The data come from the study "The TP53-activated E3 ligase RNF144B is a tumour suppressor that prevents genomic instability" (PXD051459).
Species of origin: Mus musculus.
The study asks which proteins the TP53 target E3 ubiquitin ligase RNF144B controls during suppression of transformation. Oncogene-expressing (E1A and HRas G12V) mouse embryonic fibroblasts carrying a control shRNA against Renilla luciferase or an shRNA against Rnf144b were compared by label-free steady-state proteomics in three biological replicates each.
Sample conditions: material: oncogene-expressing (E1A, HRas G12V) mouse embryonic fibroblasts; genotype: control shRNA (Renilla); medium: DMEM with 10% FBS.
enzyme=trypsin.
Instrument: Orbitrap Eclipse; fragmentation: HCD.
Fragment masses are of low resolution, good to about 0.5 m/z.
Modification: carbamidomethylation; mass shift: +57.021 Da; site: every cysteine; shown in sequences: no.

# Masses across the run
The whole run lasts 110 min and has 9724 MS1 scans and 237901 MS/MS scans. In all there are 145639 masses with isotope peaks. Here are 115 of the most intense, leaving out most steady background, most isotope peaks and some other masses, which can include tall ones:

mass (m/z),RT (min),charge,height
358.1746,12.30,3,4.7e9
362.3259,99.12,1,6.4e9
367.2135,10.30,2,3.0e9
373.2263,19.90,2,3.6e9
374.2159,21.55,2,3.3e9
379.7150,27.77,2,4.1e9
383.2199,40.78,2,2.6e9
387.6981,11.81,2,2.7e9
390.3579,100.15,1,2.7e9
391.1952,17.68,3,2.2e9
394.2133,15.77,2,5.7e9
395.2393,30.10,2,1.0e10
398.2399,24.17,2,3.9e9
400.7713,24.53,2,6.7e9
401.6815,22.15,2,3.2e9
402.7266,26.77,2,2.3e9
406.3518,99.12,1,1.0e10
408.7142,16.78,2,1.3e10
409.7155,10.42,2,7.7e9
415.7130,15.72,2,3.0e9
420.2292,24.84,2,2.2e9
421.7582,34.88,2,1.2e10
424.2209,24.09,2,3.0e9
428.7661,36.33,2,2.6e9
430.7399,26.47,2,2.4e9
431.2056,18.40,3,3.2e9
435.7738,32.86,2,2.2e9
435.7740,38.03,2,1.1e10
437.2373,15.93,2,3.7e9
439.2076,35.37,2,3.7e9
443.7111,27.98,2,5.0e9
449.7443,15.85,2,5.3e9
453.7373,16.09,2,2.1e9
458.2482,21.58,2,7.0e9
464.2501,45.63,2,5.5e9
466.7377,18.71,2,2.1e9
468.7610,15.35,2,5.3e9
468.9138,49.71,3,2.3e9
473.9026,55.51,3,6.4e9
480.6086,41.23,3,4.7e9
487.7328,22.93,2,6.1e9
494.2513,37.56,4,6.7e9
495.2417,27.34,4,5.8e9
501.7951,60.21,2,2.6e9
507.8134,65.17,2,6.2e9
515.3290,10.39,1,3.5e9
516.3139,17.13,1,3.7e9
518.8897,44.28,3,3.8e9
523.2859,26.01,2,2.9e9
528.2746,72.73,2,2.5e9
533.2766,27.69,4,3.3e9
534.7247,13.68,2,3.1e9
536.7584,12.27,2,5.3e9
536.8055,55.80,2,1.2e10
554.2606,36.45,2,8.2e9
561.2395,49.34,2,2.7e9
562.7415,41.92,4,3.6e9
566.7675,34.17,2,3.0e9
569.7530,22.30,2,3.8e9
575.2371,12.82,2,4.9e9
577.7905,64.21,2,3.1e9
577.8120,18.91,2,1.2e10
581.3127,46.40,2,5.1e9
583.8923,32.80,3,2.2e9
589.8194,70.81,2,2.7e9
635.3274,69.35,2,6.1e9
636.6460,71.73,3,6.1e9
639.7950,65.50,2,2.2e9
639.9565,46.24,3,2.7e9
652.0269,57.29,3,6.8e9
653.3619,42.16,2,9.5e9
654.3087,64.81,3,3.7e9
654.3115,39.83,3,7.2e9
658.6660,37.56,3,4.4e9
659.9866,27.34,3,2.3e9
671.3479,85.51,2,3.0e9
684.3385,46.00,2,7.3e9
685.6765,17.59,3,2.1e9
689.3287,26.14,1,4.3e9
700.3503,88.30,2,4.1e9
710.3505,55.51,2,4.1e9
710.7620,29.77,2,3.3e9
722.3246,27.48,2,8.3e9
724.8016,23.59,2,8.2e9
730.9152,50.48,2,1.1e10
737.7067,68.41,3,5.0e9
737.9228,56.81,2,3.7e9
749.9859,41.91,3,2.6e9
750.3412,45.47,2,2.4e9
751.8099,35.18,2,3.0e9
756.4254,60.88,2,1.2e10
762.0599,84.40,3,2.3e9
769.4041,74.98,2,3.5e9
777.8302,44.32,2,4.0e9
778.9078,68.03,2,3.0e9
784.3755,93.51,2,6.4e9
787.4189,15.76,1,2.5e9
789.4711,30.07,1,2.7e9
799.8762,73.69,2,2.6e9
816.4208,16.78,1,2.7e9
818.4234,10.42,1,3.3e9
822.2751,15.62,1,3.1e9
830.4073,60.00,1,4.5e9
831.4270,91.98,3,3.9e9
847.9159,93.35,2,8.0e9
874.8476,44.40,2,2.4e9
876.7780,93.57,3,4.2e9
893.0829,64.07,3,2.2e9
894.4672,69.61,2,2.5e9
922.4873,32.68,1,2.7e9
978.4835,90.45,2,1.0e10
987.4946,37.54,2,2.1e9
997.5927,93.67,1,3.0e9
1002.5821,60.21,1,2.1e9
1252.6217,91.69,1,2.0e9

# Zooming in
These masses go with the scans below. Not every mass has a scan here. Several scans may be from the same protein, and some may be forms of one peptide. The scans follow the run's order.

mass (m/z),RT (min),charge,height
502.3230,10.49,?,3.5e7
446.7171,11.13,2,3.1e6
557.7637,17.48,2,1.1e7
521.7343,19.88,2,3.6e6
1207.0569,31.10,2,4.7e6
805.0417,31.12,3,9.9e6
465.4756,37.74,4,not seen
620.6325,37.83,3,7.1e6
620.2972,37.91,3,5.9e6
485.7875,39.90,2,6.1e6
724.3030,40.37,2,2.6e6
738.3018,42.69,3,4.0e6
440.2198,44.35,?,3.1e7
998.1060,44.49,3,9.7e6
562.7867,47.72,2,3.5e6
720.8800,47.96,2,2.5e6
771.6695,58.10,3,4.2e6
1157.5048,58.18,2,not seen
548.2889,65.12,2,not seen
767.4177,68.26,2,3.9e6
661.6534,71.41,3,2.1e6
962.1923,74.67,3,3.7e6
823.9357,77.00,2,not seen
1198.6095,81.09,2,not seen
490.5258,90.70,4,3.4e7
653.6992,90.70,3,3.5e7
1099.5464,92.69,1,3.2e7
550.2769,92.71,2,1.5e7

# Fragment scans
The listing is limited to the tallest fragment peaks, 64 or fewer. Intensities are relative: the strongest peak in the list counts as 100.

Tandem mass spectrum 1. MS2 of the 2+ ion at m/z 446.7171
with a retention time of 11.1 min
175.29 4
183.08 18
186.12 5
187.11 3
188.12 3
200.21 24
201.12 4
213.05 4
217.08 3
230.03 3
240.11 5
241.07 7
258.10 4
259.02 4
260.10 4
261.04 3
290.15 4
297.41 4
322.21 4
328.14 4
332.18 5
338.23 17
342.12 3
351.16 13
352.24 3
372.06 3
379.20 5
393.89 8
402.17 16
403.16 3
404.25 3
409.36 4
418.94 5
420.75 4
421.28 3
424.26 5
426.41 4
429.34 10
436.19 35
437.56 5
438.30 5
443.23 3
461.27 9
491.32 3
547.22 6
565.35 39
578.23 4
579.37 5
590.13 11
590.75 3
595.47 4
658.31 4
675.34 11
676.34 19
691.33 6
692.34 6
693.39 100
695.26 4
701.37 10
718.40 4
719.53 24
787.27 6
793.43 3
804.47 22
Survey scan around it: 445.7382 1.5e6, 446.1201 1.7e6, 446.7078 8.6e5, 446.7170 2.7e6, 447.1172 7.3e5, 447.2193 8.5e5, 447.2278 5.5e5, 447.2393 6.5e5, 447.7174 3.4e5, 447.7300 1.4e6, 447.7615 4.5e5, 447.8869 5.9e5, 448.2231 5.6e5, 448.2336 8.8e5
Interpreted peaks:
* 175.29 = y1 +R
* 322.21 = y2 +F
* 379.20 = y3 +G
* 436.19 = y4 +G
* 565.35 = y5 +E
* 693.39 = y6 +Q
* 200.21 = b2 +AQ
* 328.14 = b3 +Q
* 718.40 = b7
* 547.22 = y5-H2O
* 675.34 = y6-H2O
* 676.34 = y6-NH3
* 338.23 = y6-H2O^2+
* 804.47 = y7-NH3
* 183.08 = b2-NH3
* 701.37 = b7-NH3
* 429.34 = a4
Top hit: AQQEGGFR - 0.99
Protein: ATP-dependent RNA helicase DHX29 (Dhx29, Q6PGC1)

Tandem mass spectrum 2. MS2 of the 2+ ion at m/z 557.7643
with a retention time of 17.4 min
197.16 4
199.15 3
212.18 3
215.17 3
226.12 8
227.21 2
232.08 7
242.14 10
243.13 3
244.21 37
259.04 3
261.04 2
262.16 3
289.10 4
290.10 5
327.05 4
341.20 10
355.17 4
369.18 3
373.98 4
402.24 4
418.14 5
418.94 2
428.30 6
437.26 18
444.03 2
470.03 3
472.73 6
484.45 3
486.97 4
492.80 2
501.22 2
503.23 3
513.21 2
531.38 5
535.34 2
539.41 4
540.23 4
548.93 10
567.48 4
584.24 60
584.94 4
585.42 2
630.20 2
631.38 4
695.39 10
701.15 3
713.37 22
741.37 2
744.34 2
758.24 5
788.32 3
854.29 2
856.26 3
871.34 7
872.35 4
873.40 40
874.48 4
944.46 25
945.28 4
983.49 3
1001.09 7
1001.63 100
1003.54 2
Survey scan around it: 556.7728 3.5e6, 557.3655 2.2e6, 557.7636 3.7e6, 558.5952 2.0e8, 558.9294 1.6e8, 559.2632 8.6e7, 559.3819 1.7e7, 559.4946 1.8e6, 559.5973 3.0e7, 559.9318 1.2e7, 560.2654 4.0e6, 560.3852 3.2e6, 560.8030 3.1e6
Interpreted peaks:
* 244.21 = y2 +PK
* 584.24 = y5 +PNE
* 713.37 = y6 +E
* 873.40 = y7 +C
* 437.26 = y7^2+
* 944.46 = y8 +A
* 1001.63 = y9 +G
* 242.14 = b3 +IGA
* 402.24 = b4 +C
* 531.38 = b5 +E
* 871.34 = b8 +PNE
* 355.17 = y3-H2O
* 695.39 = y6-H2O
* 983.49 = y9-H2O
* 513.21 = b5-H2O
* 854.29 = b8-NH3
* 503.23 = a5
* 548.93 = p-H2O^2+
* 872.35 = b8 isotope
* 874.48 = y7 isotope
* 945.28 = y8 isotope
Top hit: IGACEPNEPK - 0.99
Protein: ATP-dependent RNA helicase DHX29 (Dhx29, Q6PGC1)

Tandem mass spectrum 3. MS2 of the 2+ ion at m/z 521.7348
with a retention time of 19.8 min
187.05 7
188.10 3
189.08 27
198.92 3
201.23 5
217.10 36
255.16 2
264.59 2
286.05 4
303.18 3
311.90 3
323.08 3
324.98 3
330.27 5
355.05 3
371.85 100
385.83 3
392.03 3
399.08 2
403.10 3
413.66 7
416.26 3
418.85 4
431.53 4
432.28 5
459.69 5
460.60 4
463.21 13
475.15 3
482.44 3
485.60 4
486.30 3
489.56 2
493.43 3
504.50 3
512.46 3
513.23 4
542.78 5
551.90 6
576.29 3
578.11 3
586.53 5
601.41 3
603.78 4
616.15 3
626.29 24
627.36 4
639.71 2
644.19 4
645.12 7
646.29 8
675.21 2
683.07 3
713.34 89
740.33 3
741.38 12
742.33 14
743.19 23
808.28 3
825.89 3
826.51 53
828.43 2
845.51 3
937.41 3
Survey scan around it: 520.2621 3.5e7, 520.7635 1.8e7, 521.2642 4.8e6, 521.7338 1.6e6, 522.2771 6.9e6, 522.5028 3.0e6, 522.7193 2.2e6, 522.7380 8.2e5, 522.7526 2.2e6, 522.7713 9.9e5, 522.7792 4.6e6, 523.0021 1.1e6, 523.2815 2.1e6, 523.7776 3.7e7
Interpreted peaks:
* 303.18 = y2 +QR
* 463.21 = y3 +C
* 626.29 = y4 +Y
* 713.34 = y5 +S
* 826.51 = y6 +I
* 217.10 = b2 +SE
* 330.27 = b3 +I
* 740.33 = b6 +SYC
* 937.41 = y7-H2O
* 189.08 = a2
* 627.36 = y4 isotope
Top hit: SEISYCQR - 0.99
Protein: ATP-dependent RNA helicase DHX29 (Dhx29, Q6PGC1)

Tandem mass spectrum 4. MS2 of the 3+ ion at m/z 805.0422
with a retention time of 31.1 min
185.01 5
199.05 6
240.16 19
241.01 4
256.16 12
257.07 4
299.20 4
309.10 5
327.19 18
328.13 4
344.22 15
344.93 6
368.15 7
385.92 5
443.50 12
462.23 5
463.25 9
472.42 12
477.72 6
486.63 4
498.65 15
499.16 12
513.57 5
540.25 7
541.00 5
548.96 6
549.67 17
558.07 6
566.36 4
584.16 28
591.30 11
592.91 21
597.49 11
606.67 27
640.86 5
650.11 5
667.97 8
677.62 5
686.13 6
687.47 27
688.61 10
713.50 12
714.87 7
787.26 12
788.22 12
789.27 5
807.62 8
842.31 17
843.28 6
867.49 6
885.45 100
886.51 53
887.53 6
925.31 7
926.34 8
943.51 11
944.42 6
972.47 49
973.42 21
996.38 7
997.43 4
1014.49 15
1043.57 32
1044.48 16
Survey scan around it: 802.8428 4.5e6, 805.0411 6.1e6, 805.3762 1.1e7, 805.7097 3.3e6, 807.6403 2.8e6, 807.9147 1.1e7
Interpreted peaks:
* 462.23 = y4
* 687.47 = y6 +PQ
* 344.22 = y6^2+
* 788.22 = y7 +T
* 885.45 = y8 +P
* 443.50 = y8^2+
* 972.47 = y9 +S
* 1043.57 = y10 +A
* 606.67 = y12^2+ +PA
* 240.16 = b3 +PAA
* 368.15 = b4 +Q
* 584.16 = b6 +SE
* 713.50 = b7 +E
* 842.31 = b8 +E
* 943.51 = b9 +T
* 472.42 = b9^2+
* 1014.49 = b10 +A
* 867.49 = y8-H2O
* 597.49 = y12-H2O^2+
* 566.36 = b6-H2O
* 925.31 = b9-H2O
* 926.34 = b9-NH3
* 996.38 = b10-H2O
* 592.91 = b12-H2O^2+
* 688.61 = y6 isotope
* 789.27 = y7 isotope
* 843.28 = b8 isotope
* 886.51 = y8 isotope
* 944.42 = b9 isotope
* 973.42 = y9 isotope
* 1044.48 = y10 isotope
Top hit: PAAQSEEETATSPAASPTPQSAER - 0.99
Protein: Eukaryotic translation initiation factor 3 subunit B (Eif3b, Q8JZQ9)

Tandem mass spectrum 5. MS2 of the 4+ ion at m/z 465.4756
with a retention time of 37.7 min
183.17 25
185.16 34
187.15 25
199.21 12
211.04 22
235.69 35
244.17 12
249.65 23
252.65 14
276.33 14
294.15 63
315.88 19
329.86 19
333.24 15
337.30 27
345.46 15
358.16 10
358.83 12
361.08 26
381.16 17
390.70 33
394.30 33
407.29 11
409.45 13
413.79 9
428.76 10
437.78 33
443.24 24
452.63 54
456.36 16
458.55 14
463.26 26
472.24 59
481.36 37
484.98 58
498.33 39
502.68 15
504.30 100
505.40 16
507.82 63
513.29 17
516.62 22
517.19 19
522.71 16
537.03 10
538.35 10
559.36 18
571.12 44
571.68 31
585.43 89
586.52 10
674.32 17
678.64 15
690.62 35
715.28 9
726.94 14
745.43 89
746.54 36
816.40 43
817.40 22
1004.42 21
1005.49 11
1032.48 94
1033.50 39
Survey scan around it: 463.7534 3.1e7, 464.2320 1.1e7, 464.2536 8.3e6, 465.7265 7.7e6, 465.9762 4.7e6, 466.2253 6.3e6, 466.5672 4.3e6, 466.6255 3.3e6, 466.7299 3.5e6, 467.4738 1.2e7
Interpreted peaks:
* 294.15 = y2 +FK
* 407.29 = y3 +I
* 504.30 = y4 +P
* 252.65 = y4^2+
* 690.62 = y5 +W
* 537.03 = y9^2+
* 361.08 = b3 +RGF
* 498.33 = b4 +H
* 249.65 = b4^2+
* 329.86 = b5^2+ +C
* 394.30 = b6^2+ +E
* 437.78 = b7^2+ +S
* 481.36 = b8^2+ +S
* 1032.48 = b9 +A
* 585.43 = b10^2+ +H
* 390.70 = b10^3+
* 678.64 = b11^2+ +W
* 452.63 = b11^3+
* 726.94 = b12^2+ +P
* 571.68 = b14^3+ +IF
* 428.76 = b7-H2O^2+
* 333.24 = a3
* 505.40 = y4 isotope
* 1033.50 = b9 isotope
Top hit: RGFHCESSAHWPIFK - 0.99
Protein: Eukaryotic translation initiation factor 3 subunit B (Eif3b, Q8JZQ9)

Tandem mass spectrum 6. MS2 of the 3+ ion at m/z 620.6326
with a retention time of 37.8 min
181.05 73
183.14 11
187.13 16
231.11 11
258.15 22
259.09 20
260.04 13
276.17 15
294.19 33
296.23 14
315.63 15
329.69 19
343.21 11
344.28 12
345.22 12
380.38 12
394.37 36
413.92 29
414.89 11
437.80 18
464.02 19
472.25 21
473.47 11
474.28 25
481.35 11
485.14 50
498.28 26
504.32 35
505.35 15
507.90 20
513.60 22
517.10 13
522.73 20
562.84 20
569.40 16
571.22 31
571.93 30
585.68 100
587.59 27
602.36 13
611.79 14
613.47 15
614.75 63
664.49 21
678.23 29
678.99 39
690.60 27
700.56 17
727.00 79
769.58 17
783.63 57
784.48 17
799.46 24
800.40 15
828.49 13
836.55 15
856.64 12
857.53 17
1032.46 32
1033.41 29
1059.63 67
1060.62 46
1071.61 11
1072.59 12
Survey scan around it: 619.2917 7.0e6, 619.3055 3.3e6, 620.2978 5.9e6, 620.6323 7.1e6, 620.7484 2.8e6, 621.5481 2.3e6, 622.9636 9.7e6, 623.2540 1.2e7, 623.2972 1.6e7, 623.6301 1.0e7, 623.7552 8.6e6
Interpreted peaks:
* 294.19 = y2 +FK
* 504.32 = y4 +PI
* 1072.59 = y9
* 181.05 = b3^2+ +RGF
* 498.28 = b4 +H
* 329.69 = b5^2+ +C
* 394.37 = b6^2+ +E
* 437.80 = b7^2+ +S
* 481.35 = b8^2+ +S
* 1032.46 = b9 +A
* 585.68 = b10^2+ +H
* 678.23 = b11^2+ +W
* 727.00 = b12^2+ +P
* 485.14 = b12^3+
* 783.63 = b13^2+ +I
* 276.17 = y2-H2O
* 343.21 = b3-H2O
* 472.25 = b8-H2O^2+
* 507.90 = b9-H2O^2+
* 505.35 = y4 isotope
Top hit: RGFHCESSAHWPIFK as its M+1 isotope - 0.99
Protein: Eukaryotic translation initiation factor 3 subunit B (Eif3b, Q8JZQ9)

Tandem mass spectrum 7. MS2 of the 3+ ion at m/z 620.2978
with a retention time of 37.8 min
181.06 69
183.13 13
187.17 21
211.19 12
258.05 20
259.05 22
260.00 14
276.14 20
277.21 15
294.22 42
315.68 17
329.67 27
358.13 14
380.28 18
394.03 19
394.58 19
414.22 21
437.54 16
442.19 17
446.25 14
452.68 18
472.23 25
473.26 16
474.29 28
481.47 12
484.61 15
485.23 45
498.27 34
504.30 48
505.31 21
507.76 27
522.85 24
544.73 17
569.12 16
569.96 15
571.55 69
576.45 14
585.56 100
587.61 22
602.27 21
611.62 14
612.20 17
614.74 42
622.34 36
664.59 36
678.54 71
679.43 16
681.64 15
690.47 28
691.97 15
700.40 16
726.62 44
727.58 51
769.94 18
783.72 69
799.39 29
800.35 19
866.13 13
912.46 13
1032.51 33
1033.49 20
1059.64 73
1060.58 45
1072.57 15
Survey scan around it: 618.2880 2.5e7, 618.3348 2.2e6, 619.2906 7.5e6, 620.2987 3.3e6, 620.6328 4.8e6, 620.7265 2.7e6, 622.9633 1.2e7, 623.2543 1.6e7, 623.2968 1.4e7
Same neutral mass as scan 5, at another charge and at about the same time. The peaks in common include that scan's b8^2+, b9, b10^2+, b11^2+, b12^2+, y2, y4 and y5.
Interpreted peaks:
* 294.22 = y2 +FK
* 504.30 = y4 +PI
* 690.47 = y5 +W
* 414.22 = y6^2+ +H
* 1072.57 = y9 +SSA
* 681.64 = y11^2+ +CE
* 181.06 = b3^2+ +RGF
* 498.27 = b4 +H
* 329.67 = b5^2+ +C
* 481.47 = b8^2+ +ESS
* 1032.51 = b9 +A
* 585.56 = b10^2+ +H
* 678.54 = b11^2+ +W
* 726.62 = b12^2+ +P
* 485.23 = b12^3+
* 783.72 = b13^2+ +I
* 472.23 = b8-H2O^2+
* 507.76 = b9-H2O^2+
* 576.45 = b10-H2O^2+
* 505.31 = y4 isotope
* 1033.49 = b9 isotope
Top hit: RGFHCESSAHWPIFK - 0.99
Protein: Eukaryotic translation initiation factor 3 subunit B (Eif3b, Q8JZQ9)

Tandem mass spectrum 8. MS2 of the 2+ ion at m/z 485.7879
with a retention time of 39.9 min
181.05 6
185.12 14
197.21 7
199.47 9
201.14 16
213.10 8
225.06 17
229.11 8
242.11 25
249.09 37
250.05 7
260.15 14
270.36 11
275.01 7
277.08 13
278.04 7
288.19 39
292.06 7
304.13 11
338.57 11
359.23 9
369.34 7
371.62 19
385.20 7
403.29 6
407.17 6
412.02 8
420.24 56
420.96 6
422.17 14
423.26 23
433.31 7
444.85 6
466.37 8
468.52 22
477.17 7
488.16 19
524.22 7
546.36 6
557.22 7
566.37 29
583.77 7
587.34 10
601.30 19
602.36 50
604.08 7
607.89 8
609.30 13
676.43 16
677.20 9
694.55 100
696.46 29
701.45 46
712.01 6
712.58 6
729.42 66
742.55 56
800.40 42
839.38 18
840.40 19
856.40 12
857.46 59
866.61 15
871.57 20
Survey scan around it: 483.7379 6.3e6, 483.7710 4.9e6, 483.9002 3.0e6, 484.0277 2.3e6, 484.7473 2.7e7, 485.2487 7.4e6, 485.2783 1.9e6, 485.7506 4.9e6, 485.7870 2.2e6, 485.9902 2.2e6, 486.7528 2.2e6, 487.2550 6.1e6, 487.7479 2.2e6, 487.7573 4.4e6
Interpreted peaks:
* 288.19 = y2 +LR
* 359.23 = y3 +A
* 488.16 = y4 +E
* 601.30 = y5 +L
* 729.42 = y6 +Q
* 857.46 = y7 +Q
* 242.11 = b2 +LQ
* 840.40 = y7-NH3
* 225.06 = b2-NH3
Top hit: LQQLEALR - 0.95
Protein: Aldehyde dehydrogenase family 3 member A2 (Aldh3a2, P47740)

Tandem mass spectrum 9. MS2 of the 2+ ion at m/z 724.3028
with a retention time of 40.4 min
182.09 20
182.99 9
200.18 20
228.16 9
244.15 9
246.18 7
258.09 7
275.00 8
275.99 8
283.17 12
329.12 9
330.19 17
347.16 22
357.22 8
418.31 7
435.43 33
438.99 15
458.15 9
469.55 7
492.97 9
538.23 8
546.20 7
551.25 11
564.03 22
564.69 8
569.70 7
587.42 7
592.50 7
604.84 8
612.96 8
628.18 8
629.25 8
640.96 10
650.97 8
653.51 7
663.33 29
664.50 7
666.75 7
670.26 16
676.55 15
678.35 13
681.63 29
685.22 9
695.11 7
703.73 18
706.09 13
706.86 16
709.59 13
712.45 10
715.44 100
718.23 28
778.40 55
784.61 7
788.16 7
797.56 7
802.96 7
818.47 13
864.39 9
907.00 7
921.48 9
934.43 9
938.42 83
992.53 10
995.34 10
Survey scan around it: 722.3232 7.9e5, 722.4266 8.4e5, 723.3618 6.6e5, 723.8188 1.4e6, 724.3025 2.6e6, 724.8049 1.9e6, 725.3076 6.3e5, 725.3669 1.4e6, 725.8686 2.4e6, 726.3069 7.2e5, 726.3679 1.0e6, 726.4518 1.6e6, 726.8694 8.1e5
Interpreted peaks:
* 435.43 = y3 +CQK
* 663.33 = y5 +VE
* 778.40 = y6 +D
* 938.42 = y7 +C
* 551.25 = y8^2+ +Y
* 200.18 = b2 +QA
* 347.16 = b3 +F
* 670.26 = b5 +YC
* 258.09 = y2-NH3
* 418.31 = y3-NH3
* 546.20 = y4-H2O
* 182.09 = b2-H2O
* 329.12 = b3-H2O
* 330.19 = b3-NH3
* 995.34 = b8-H2O
* 715.44 = p-H2O^2+
* 664.50 = y5 isotope
Top hit: QAFYCDVECQK - 0.99
Protein: N-lysine methyltransferase SMYD2 (Smyd2, Q8R5A0)

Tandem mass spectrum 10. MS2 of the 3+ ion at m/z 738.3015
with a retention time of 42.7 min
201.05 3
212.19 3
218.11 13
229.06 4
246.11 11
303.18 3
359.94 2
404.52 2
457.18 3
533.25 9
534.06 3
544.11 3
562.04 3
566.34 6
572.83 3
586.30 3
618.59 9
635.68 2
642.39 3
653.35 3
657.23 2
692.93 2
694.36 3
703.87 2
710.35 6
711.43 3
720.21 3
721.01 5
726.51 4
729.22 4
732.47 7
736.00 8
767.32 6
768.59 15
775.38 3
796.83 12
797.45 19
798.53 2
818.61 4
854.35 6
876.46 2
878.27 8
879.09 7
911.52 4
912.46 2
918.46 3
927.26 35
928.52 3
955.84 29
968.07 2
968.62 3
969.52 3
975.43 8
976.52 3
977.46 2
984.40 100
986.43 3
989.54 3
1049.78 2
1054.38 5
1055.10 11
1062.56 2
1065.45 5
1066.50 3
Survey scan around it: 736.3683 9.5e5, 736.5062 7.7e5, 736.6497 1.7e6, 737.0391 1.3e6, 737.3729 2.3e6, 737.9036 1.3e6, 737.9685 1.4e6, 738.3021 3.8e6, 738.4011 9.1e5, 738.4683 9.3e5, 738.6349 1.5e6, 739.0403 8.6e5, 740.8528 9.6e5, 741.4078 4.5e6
Interpreted peaks:
* 989.54 = y8
* 618.59 = y10^2+ +DM
* 955.84 = y16^2+
* 984.40 = y17^2+ +G
* 797.45 = b14^2+
Top hit: DEGSDIDDEDMEELLNDTR as its M+2 isotope - 0.85; alternatively DEGSDIDDEDMEELLN(deam)DTR as its M+1 isotope - 0.15
The extra dalton could be deamidation or an isotope peak.
Protein: ATP-dependent RNA helicase DDX55 (Ddx55, Q6ZPL9)

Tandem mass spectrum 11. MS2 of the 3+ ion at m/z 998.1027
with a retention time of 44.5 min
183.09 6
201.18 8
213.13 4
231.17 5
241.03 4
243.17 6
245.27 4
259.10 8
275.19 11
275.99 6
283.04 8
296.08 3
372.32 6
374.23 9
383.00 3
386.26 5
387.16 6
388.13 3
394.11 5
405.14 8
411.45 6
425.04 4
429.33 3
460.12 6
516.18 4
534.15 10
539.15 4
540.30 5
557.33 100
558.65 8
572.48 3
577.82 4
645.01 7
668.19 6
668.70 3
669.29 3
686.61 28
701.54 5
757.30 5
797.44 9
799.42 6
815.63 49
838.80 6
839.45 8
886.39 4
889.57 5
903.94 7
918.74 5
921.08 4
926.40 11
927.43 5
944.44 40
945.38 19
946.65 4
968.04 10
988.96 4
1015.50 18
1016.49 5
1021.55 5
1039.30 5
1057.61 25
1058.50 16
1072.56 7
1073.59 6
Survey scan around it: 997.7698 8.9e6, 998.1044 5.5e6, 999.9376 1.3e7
Interpreted peaks:
* 275.19 = y3 +GAK
* 557.33 = y6 +PGQ
* 815.63 = y8 +EE
* 944.44 = y9 +E
* 1057.61 = y10 +L
* 988.96 = y17^2+
* 201.18 = b2 +VT
* 387.16 = b4 +EG
* 1015.50 = b9
* 968.04 = b16^2+
* 386.26 = y4-NH3
* 540.30 = y6-NH3
* 797.44 = y8-H2O
* 926.40 = y9-H2O
* 945.38 = y9 isotope
* 1016.49 = b9 isotope
* 1058.50 = y10 isotope
Top hit: VTEGTIREEQEECDEELEEEPGQGAK as its M+1 isotope - 0.85; alternatively VTEGTIREEQ(deam)EECDEELEEEPGQGAK - 0.05
The extra dalton could be deamidation or an isotope peak.
Protein: Band 4.1-like protein 2 (Epb41l2, O70318)

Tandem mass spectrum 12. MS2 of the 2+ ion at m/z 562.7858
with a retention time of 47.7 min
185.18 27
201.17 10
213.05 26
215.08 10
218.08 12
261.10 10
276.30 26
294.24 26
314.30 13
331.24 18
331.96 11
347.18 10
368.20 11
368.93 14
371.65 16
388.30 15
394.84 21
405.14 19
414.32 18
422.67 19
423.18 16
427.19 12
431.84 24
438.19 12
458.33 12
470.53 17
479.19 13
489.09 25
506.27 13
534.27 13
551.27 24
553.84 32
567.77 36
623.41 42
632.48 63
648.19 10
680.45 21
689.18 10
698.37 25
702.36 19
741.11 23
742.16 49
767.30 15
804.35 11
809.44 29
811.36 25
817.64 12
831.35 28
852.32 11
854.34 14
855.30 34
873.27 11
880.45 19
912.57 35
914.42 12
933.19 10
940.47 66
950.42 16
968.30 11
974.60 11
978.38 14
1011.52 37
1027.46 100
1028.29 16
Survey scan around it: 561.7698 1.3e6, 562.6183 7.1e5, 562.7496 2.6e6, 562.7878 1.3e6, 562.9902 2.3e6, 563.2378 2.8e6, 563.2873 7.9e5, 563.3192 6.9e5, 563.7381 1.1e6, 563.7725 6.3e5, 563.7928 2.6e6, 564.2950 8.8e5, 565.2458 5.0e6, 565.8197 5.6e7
Interpreted peaks:
* 294.24 = y2 +FK
* 423.18 = y3 +E
* 551.27 = y4 +Q
* 811.36 = y6 +EM
* 912.57 = y7 +T
* 1011.52 = y8 +V
* 506.27 = y8^2+
* 213.05 = b2 +IV
* 314.30 = b3 +T
* 702.36 = b6 +EMQ
* 831.35 = b7 +E
* 978.38 = b8 +F
* 534.27 = y4-NH3
* 185.18 = a2
* 553.84 = p-H2O^2+
Top hit: IVTEMQEFK - 0.95
Protein: Heat shock factor protein 3 (Hsf3, D0VYS2)

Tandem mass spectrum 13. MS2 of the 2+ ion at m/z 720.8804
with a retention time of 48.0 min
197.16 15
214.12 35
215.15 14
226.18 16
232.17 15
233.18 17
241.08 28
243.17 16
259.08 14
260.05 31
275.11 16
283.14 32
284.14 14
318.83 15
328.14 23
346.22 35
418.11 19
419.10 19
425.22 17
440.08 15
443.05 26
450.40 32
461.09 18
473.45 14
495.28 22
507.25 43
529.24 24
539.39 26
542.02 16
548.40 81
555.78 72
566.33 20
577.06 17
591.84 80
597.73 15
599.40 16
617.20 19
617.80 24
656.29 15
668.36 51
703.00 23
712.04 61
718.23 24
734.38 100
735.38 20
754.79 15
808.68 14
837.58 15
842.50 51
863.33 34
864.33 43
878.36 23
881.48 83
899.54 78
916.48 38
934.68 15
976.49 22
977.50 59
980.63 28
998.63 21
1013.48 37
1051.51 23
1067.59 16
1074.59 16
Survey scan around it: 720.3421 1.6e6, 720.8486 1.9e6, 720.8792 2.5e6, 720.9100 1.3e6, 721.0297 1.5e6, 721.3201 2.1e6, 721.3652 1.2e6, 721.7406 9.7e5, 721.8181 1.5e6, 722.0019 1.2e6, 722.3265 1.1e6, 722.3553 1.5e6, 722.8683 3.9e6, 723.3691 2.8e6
Interpreted peaks:
* 617.20 = y5
* 842.50 = y7 +PK
* 899.54 = y8 +G
* 450.40 = y8^2+
* 998.63 = y9 +V
* 548.40 = y10^2+ +P
* 591.84 = y11^2+ +S
* 259.08 = b2 +(ac)-SE
* 346.22 = b3 +S
* 443.05 = b4 +P
* 980.63 = y9-H2O
* 241.08 = b2-H2O
* 328.14 = b3-H2O
* 425.22 = b4-H2O
* 599.40 = b6 or y5-H2O
* 712.04 = p-H2O^2+
Top hit: (ac)-SESPVGPKPTMLR - 0.99
Protein: Tensin-3 (Tns3, Q5SSZ5)

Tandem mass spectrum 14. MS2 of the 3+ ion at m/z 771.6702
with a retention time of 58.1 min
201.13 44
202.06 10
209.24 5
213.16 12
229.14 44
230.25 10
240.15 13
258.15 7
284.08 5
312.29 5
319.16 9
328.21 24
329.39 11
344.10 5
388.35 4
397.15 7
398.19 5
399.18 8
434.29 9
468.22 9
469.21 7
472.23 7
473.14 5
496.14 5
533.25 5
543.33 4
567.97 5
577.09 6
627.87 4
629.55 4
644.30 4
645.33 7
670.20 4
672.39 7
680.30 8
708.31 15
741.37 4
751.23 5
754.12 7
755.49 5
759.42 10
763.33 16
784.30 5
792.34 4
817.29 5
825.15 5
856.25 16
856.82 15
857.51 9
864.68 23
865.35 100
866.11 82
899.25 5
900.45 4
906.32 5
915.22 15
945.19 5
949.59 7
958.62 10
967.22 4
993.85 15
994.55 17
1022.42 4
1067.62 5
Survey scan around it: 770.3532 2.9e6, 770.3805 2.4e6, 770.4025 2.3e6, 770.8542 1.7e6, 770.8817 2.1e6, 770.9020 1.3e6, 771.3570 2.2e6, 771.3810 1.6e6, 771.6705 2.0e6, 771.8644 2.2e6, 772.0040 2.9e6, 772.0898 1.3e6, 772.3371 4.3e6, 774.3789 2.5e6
Interpreted peaks:
* 319.16 = y3 +GDK
* 434.29 = y4 +D
* 533.25 = y5 +V
* 784.30 = y7 +NH
* 543.33 = y10^2+ +GED
* 864.68 = y16^2+
* 993.85 = y19^2+ +ASV
* 229.14 = b2 +DL
* 328.21 = b3 +V
* 399.18 = b4 +A
* 708.31 = b14^2+
* 468.22 = b5-H2O
* 201.13 = a2
Top hit: DLVASVPDMQGDGEDNHVDGDK - 0.99
Protein: Dr1-associated corepressor (Drap1, Q9D6N5)

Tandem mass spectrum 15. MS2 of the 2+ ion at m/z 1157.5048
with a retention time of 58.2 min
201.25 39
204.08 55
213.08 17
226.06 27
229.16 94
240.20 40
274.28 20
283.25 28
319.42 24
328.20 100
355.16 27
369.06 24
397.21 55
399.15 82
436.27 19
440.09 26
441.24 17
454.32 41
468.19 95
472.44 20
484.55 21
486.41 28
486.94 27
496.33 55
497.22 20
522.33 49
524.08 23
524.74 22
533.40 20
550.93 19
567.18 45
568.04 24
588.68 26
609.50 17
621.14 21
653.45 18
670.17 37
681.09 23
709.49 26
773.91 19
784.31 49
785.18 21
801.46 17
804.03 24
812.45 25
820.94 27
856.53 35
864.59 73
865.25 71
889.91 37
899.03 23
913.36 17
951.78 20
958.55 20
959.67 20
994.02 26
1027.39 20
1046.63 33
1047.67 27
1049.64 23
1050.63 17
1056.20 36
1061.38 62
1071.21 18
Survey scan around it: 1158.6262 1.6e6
Interpreted peaks:
* 533.40 = y5
* 670.17 = y6 +H
* 784.31 = y7 +N
* 865.25 = y16^2+
* 229.16 = b2 +DL
* 328.20 = b3 +V
* 399.15 = b4 +A
* 486.41 = b5 +S
* 468.19 = b5-H2O
* 567.18 = b6-H2O
* 201.25 = a2
* 785.18 = y7 isotope
Top hit: DLVASVPDMQGDGEDNHVDGDK as its M+1 isotope - 0.95
Protein: Dr1-associated corepressor (Drap1, Q9D6N5)

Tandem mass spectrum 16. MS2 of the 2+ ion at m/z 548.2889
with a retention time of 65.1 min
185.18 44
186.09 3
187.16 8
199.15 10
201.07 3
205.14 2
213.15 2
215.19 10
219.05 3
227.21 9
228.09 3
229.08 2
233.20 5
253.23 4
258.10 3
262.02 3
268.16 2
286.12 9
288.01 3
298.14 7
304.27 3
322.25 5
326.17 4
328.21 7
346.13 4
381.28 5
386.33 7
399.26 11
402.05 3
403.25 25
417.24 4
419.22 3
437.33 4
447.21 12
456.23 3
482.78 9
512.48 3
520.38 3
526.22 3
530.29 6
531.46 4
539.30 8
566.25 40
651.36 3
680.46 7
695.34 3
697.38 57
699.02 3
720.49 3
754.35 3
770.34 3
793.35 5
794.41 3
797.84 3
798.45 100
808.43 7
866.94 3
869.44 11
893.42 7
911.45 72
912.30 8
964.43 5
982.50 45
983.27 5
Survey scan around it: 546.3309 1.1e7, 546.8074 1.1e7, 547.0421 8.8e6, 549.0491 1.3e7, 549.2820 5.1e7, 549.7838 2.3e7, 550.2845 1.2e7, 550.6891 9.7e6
Interpreted peaks:
* 403.25 = y3 +PMR
* 566.25 = y4 +Y
* 697.38 = y5 +M
* 798.45 = y6 +T
* 911.45 = y7 +L
* 456.23 = y7^2+
* 982.50 = y8 +A
* 185.18 = b2 +IA
* 298.14 = b3 +L
* 399.26 = b4 +T
* 530.29 = b5 +M
* 447.21 = y7-H2O^2+
* 964.43 = y8-H2O
* 482.78 = y8-H2O^2+
* 381.28 = b4-H2O
* 539.30 = p-H2O^2+
* 912.30 = y7 isotope
Top hit: IALTMYPMR - 0.99
Protein: Eukaryotic translation initiation factor 3 subunit L (Eif3l, Q8QZY1)

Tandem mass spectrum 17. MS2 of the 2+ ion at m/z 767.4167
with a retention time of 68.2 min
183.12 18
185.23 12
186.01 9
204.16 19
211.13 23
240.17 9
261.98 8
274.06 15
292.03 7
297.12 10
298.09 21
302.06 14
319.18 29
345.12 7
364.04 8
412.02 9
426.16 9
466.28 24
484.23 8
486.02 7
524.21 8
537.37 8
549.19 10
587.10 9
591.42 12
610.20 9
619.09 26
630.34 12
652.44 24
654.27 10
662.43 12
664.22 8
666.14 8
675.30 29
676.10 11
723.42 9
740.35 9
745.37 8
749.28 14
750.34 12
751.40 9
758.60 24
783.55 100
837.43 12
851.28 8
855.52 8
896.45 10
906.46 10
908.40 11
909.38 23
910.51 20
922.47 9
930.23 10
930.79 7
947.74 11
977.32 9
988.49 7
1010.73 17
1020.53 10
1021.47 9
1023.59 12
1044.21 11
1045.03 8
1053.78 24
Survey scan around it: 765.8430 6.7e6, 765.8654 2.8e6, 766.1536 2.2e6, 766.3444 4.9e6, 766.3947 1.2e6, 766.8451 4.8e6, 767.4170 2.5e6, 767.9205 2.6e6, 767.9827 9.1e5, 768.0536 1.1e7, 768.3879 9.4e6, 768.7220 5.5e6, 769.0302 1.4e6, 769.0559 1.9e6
Interpreted peaks:
* 783.55 = y7
* 896.45 = y8 +L
* 1010.73 = y9 +N
* 619.09 = y11^2+ +PE
* 662.43 = y12^2+ +S
* 211.13 = b2 +PL
* 298.09 = b3 +S
* 524.21 = b5 +PE
* 947.74 = b9
* 183.12 = a2
* 758.60 = p-H2O^2+
Top hit: PLSPENLPVPEVSR - 0.99
Protein: Coiled-coil domain-containing protein 86 (Ccdc86, Q9JJ89)

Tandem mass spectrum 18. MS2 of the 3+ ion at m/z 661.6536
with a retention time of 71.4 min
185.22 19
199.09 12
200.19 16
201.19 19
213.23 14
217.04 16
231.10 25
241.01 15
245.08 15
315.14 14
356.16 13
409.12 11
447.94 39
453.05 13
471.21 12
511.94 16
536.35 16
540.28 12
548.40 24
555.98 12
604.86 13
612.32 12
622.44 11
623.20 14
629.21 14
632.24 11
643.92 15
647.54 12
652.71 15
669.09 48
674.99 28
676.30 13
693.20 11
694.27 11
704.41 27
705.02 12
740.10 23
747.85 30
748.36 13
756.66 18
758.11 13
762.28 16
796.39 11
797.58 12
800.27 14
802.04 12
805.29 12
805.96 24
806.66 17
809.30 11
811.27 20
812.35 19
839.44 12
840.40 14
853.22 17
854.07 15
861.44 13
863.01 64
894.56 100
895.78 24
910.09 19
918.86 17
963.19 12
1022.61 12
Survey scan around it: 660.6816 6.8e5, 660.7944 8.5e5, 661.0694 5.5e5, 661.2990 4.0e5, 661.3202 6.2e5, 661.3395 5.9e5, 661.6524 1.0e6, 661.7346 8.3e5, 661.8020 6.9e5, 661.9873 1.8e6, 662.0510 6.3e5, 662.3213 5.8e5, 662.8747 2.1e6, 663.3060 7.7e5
Interpreted peaks:
* 409.12 = y3 +FSR
* 555.98 = y4 +F
* 669.09 = y5 +L
* 740.10 = y6 +A
* 894.56 = y8 +PG
* 447.94 = y8^2+
* 511.94 = y9^2+ +K
* 704.41 = y13^2+
* 747.85 = y14^2+ +S
* 805.29 = y15^2+ +D
* 863.01 = y16^2+ +D
* 861.44 = b16^2+
Top hit: EEDDSANSLKPGALFFSR - 0.99
Protein: DNA repair protein XRCC1 (Xrcc1, Q60596)

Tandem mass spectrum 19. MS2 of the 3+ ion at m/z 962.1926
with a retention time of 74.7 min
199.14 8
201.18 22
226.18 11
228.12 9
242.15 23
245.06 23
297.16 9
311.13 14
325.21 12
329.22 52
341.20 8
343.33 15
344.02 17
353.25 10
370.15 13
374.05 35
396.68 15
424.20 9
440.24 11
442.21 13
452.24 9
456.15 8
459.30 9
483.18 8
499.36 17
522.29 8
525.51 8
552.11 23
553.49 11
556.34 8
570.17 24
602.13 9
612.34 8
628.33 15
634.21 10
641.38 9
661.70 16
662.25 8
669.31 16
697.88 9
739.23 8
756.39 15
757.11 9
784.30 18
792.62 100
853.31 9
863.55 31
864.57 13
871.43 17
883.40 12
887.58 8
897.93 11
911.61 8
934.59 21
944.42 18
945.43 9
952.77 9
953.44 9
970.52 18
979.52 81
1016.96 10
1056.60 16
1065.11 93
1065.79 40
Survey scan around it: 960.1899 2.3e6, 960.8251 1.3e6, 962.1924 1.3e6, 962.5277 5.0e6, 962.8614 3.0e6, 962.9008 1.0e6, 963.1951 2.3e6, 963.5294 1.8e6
Interpreted peaks:
* 792.62 = y7
* 863.55 = y8 +A
* 934.59 = y9 +A
* 552.11 = y11^2+ +PA
* 1065.11 = y23^2+
* 201.18 = b2 +SL
* 329.22 = b3 +Q
* 499.36 = b5 +LG
* 756.39 = b8 +AVS
* 864.57 = y8 isotope
Top hit: SLQLGAVSPGTLTASGVVSGPAAAPAAQHLR - 0.90
Protein: Transcriptional coactivator YAP1 (Yap1, P46938)

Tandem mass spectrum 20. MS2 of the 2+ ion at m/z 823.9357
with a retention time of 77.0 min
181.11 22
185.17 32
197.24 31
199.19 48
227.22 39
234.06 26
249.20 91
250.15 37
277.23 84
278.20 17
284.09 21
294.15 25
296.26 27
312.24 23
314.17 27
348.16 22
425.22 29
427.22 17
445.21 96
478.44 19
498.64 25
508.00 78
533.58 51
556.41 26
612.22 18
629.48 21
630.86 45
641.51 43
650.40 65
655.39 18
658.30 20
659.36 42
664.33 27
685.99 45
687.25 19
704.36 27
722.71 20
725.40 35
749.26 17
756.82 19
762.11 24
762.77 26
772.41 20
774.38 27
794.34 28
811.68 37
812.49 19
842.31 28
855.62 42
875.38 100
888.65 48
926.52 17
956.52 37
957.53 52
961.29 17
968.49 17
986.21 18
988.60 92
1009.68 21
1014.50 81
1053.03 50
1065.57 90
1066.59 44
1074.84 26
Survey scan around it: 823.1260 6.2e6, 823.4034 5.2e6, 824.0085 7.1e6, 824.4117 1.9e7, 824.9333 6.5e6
Interpreted peaks:
* 234.06 = y2 +SK
* 774.38 = y7
* 875.38 = y8 +T
* 988.60 = y9 +L
* 650.40 = y12^2+ +PTI
* 685.99 = y13^2+ +A
* 277.23 = b2 +YL
* 772.41 = b7
* 249.20 = a2
* 348.16 = y3 or b3
* 427.22 = b4-H2O or y4-H2O
* 445.21 = y4 or b4
* 659.36 = y6 or b6
Top hit: YLAPTILTDVDPNSK - 0.99
Protein: Aldehyde dehydrogenase family 3 member A2 (Aldh3a2, P47740)

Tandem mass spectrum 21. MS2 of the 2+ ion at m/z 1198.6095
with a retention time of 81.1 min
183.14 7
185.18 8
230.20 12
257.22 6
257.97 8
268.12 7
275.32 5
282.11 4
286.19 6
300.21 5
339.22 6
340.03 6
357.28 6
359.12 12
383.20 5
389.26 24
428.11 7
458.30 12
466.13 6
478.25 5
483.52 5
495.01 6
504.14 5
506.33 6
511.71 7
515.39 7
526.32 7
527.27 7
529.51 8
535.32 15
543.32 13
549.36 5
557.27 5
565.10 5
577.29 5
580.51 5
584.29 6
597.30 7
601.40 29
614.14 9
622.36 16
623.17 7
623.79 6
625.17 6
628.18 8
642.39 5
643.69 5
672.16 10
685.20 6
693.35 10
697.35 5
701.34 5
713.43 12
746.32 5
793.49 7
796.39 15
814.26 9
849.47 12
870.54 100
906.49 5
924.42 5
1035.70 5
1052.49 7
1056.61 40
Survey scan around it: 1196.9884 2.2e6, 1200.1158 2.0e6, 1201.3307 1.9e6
Interpreted peaks:
* 389.26 = y3 +ITR
* 601.40 = y5 +PD
* 870.54 = y8 +PTA
* 1056.61 = y9 +W
* 185.18 = b2 +AL
* 286.19 = b3 +T
* 543.32 = b5 +QE
* 642.39 = b6 +V
* 713.43 = b7 +A
* 584.29 = y5-NH3
* 268.12 = b3-H2O
* 526.32 = b5-NH3
* 796.39 = b8-H2O
* 515.39 = a5
Top hit: ALTQEVATPDSQVWPTAPDITR - 0.99
Protein: Enhancer of mRNA-decapping protein 4 (Edc4, Q3UJB9)

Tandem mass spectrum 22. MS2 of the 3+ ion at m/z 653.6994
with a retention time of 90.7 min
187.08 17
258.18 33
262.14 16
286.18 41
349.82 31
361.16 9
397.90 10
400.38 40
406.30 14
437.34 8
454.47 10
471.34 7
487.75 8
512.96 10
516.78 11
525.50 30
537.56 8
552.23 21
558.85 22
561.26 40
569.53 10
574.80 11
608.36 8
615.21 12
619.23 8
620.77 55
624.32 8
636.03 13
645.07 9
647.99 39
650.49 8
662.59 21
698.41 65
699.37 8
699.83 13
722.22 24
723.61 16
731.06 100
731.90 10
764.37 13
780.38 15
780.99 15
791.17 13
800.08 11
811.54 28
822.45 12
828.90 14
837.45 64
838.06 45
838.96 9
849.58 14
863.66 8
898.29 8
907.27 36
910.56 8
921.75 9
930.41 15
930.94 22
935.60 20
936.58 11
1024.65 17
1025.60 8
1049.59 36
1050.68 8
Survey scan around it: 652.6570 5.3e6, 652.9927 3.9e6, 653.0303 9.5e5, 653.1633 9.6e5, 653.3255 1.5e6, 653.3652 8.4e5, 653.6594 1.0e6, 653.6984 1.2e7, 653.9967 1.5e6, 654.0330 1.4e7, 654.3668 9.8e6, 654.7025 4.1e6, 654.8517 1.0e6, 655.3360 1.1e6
Interpreted peaks:
* 262.14 = y2 +DK
* 361.16 = y3 +V
* 561.26 = y5 +SL
* 698.41 = y6 +H
* 349.82 = y6^2+
* 811.54 = y7 +L
* 406.30 = y7^2+
* 910.56 = y8 +V
* 1024.65 = y9 +N
* 512.96 = y9^2+
* 569.53 = y10^2+ +L
* 662.59 = y12^2+ +SV
* 731.06 = y13^2+ +H
* 780.38 = y14^2+ +V
* 837.45 = y15^2+ +N
* 620.77 = y16^3+ +W
* 286.18 = b2 +VW
* 400.38 = b3 +N
* 822.45 = b7
* 935.60 = b8 +L
* 1049.59 = b9 +N
* 525.50 = b9^2+
* 574.80 = b10^2+ +V
* 699.83 = b12^2+ +LH
* 800.08 = b14^2+ +SL
* 849.58 = b15^2+ +V
* 907.27 = b16^2+ +D
* 791.17 = b14-H2O^2+
* 258.18 = a2
* 471.34 = a4
* 608.36 = a5
* 647.99 = p-H2O^3+
* 699.37 = y6 isotope
* 936.58 = b8 isotope
* 1025.60 = y9 isotope
* 1050.68 = b9 isotope
Top hit: VWNVHSVLNVLHSLVDK - 0.99
Protein: Eukaryotic translation initiation factor 3 subunit L (Eif3l, Q8QZY1)

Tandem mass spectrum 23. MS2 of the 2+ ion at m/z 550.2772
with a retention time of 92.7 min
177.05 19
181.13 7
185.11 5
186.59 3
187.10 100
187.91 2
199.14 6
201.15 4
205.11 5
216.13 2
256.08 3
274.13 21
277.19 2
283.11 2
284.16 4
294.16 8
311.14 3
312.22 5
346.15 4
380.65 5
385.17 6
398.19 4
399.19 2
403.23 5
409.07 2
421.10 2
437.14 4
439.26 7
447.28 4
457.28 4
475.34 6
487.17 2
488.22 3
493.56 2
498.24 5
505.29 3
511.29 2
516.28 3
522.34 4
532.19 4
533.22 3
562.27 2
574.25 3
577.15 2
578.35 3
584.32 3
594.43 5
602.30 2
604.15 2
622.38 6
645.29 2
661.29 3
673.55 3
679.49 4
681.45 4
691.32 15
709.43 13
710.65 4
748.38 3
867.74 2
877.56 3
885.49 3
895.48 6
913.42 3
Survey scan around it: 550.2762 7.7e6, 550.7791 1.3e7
Interpreted peaks:
* 187.10 = y2 +PA
* 584.32 = y5 +YFS
* 205.11 = b2 +GF
* 516.28 = b5 +PTI
* 913.42 = b8 +YFS
* 284.16 = b3-H2O
* 385.17 = b4-H2O
* 498.24 = b5-H2O
* 661.29 = b6-H2O
* 177.05 = a2
* 885.49 = a8
* 274.13 = y3 or a3
Top hit: GFPTIYFSPA - 0.99
Protein: Protein disulfide-isomerase A3 (Pdia3, P27773)

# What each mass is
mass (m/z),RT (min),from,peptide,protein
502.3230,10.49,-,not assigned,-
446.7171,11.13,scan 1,AQQEGGFR,Dhx29
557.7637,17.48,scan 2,IGACEPNEPK,Dhx29
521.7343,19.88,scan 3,SEISYCQR,Dhx29
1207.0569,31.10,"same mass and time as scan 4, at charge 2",PAAQSEEETATSPAASPTPQSAER,Eif3b
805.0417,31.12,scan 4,PAAQSEEETATSPAASPTPQSAER,Eif3b
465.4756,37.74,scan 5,RGFHCESSAHWPIFK,Eif3b
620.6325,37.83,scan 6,RGFHCESSAHWPIFK as its M+1 isotope,Eif3b
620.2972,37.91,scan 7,RGFHCESSAHWPIFK,Eif3b
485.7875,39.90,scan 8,LQQLEALR,Aldh3a2
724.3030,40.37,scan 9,QAFYCDVECQK,Smyd2
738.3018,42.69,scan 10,DEGSDIDDEDMEELLNDTR as its M+2 isotope,Ddx55
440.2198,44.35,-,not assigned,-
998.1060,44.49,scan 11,VTEGTIREEQEECDEELEEEPGQGAK as its M+1 isotope,Epb41l2
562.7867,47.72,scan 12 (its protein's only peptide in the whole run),IVTEMQEFK,Hsf3 (rests on one peptide)
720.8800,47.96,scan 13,(ac)-SESPVGPKPTMLR,Tns3
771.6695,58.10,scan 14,DLVASVPDMQGDGEDNHVDGDK,Drap1
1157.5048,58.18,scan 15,DLVASVPDMQGDGEDNHVDGDK as its M+1 isotope,Drap1
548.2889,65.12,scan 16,IALTMYPMR,Eif3l
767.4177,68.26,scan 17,PLSPENLPVPEVSR,Ccdc86
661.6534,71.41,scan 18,EEDDSANSLKPGALFFSR,Xrcc1
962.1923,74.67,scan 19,SLQLGAVSPGTLTASGVVSGPAAAPAAQHLR,Yap1
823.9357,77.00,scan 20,YLAPTILTDVDPNSK,Aldh3a2
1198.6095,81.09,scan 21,ALTQEVATPDSQVWPTAPDITR,Edc4
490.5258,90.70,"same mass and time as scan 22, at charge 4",VWNVHSVLNVLHSLVDK,Eif3l
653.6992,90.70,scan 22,VWNVHSVLNVLHSLVDK,Eif3l
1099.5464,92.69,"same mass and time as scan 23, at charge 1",GFPTIYFSPA,Pdia3
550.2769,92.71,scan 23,GFPTIYFSPA,Pdia3

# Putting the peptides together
- Scans 1, 2 and 3: 3 peptides of ATP-dependent RNA helicase DHX29 (Dhx29, Q6PGC1). These scans cover residues 1055-1064 and 1147-1162 of its 1365 residues.
- Scans 4, 5, 6 and 7: 2 peptides of Eukaryotic translation initiation factor 3 subunit B (Eif3b, Q8JZQ9). These scans cover residues 64-87 and 405-419 of its 803 residues.
- Scans 8 and 20: 2 peptides of Aldehyde dehydrogenase family 3 member A2 (Aldh3a2, P47740). These scans cover residues 24-31 and 312-326 of its 484 residues.
- Scans 16 and 22: 2 peptides of Eukaryotic translation initiation factor 3 subunit L (Eif3l, Q8QZY1). These scans cover residues 221-237 and 373-381 of its 564 residues.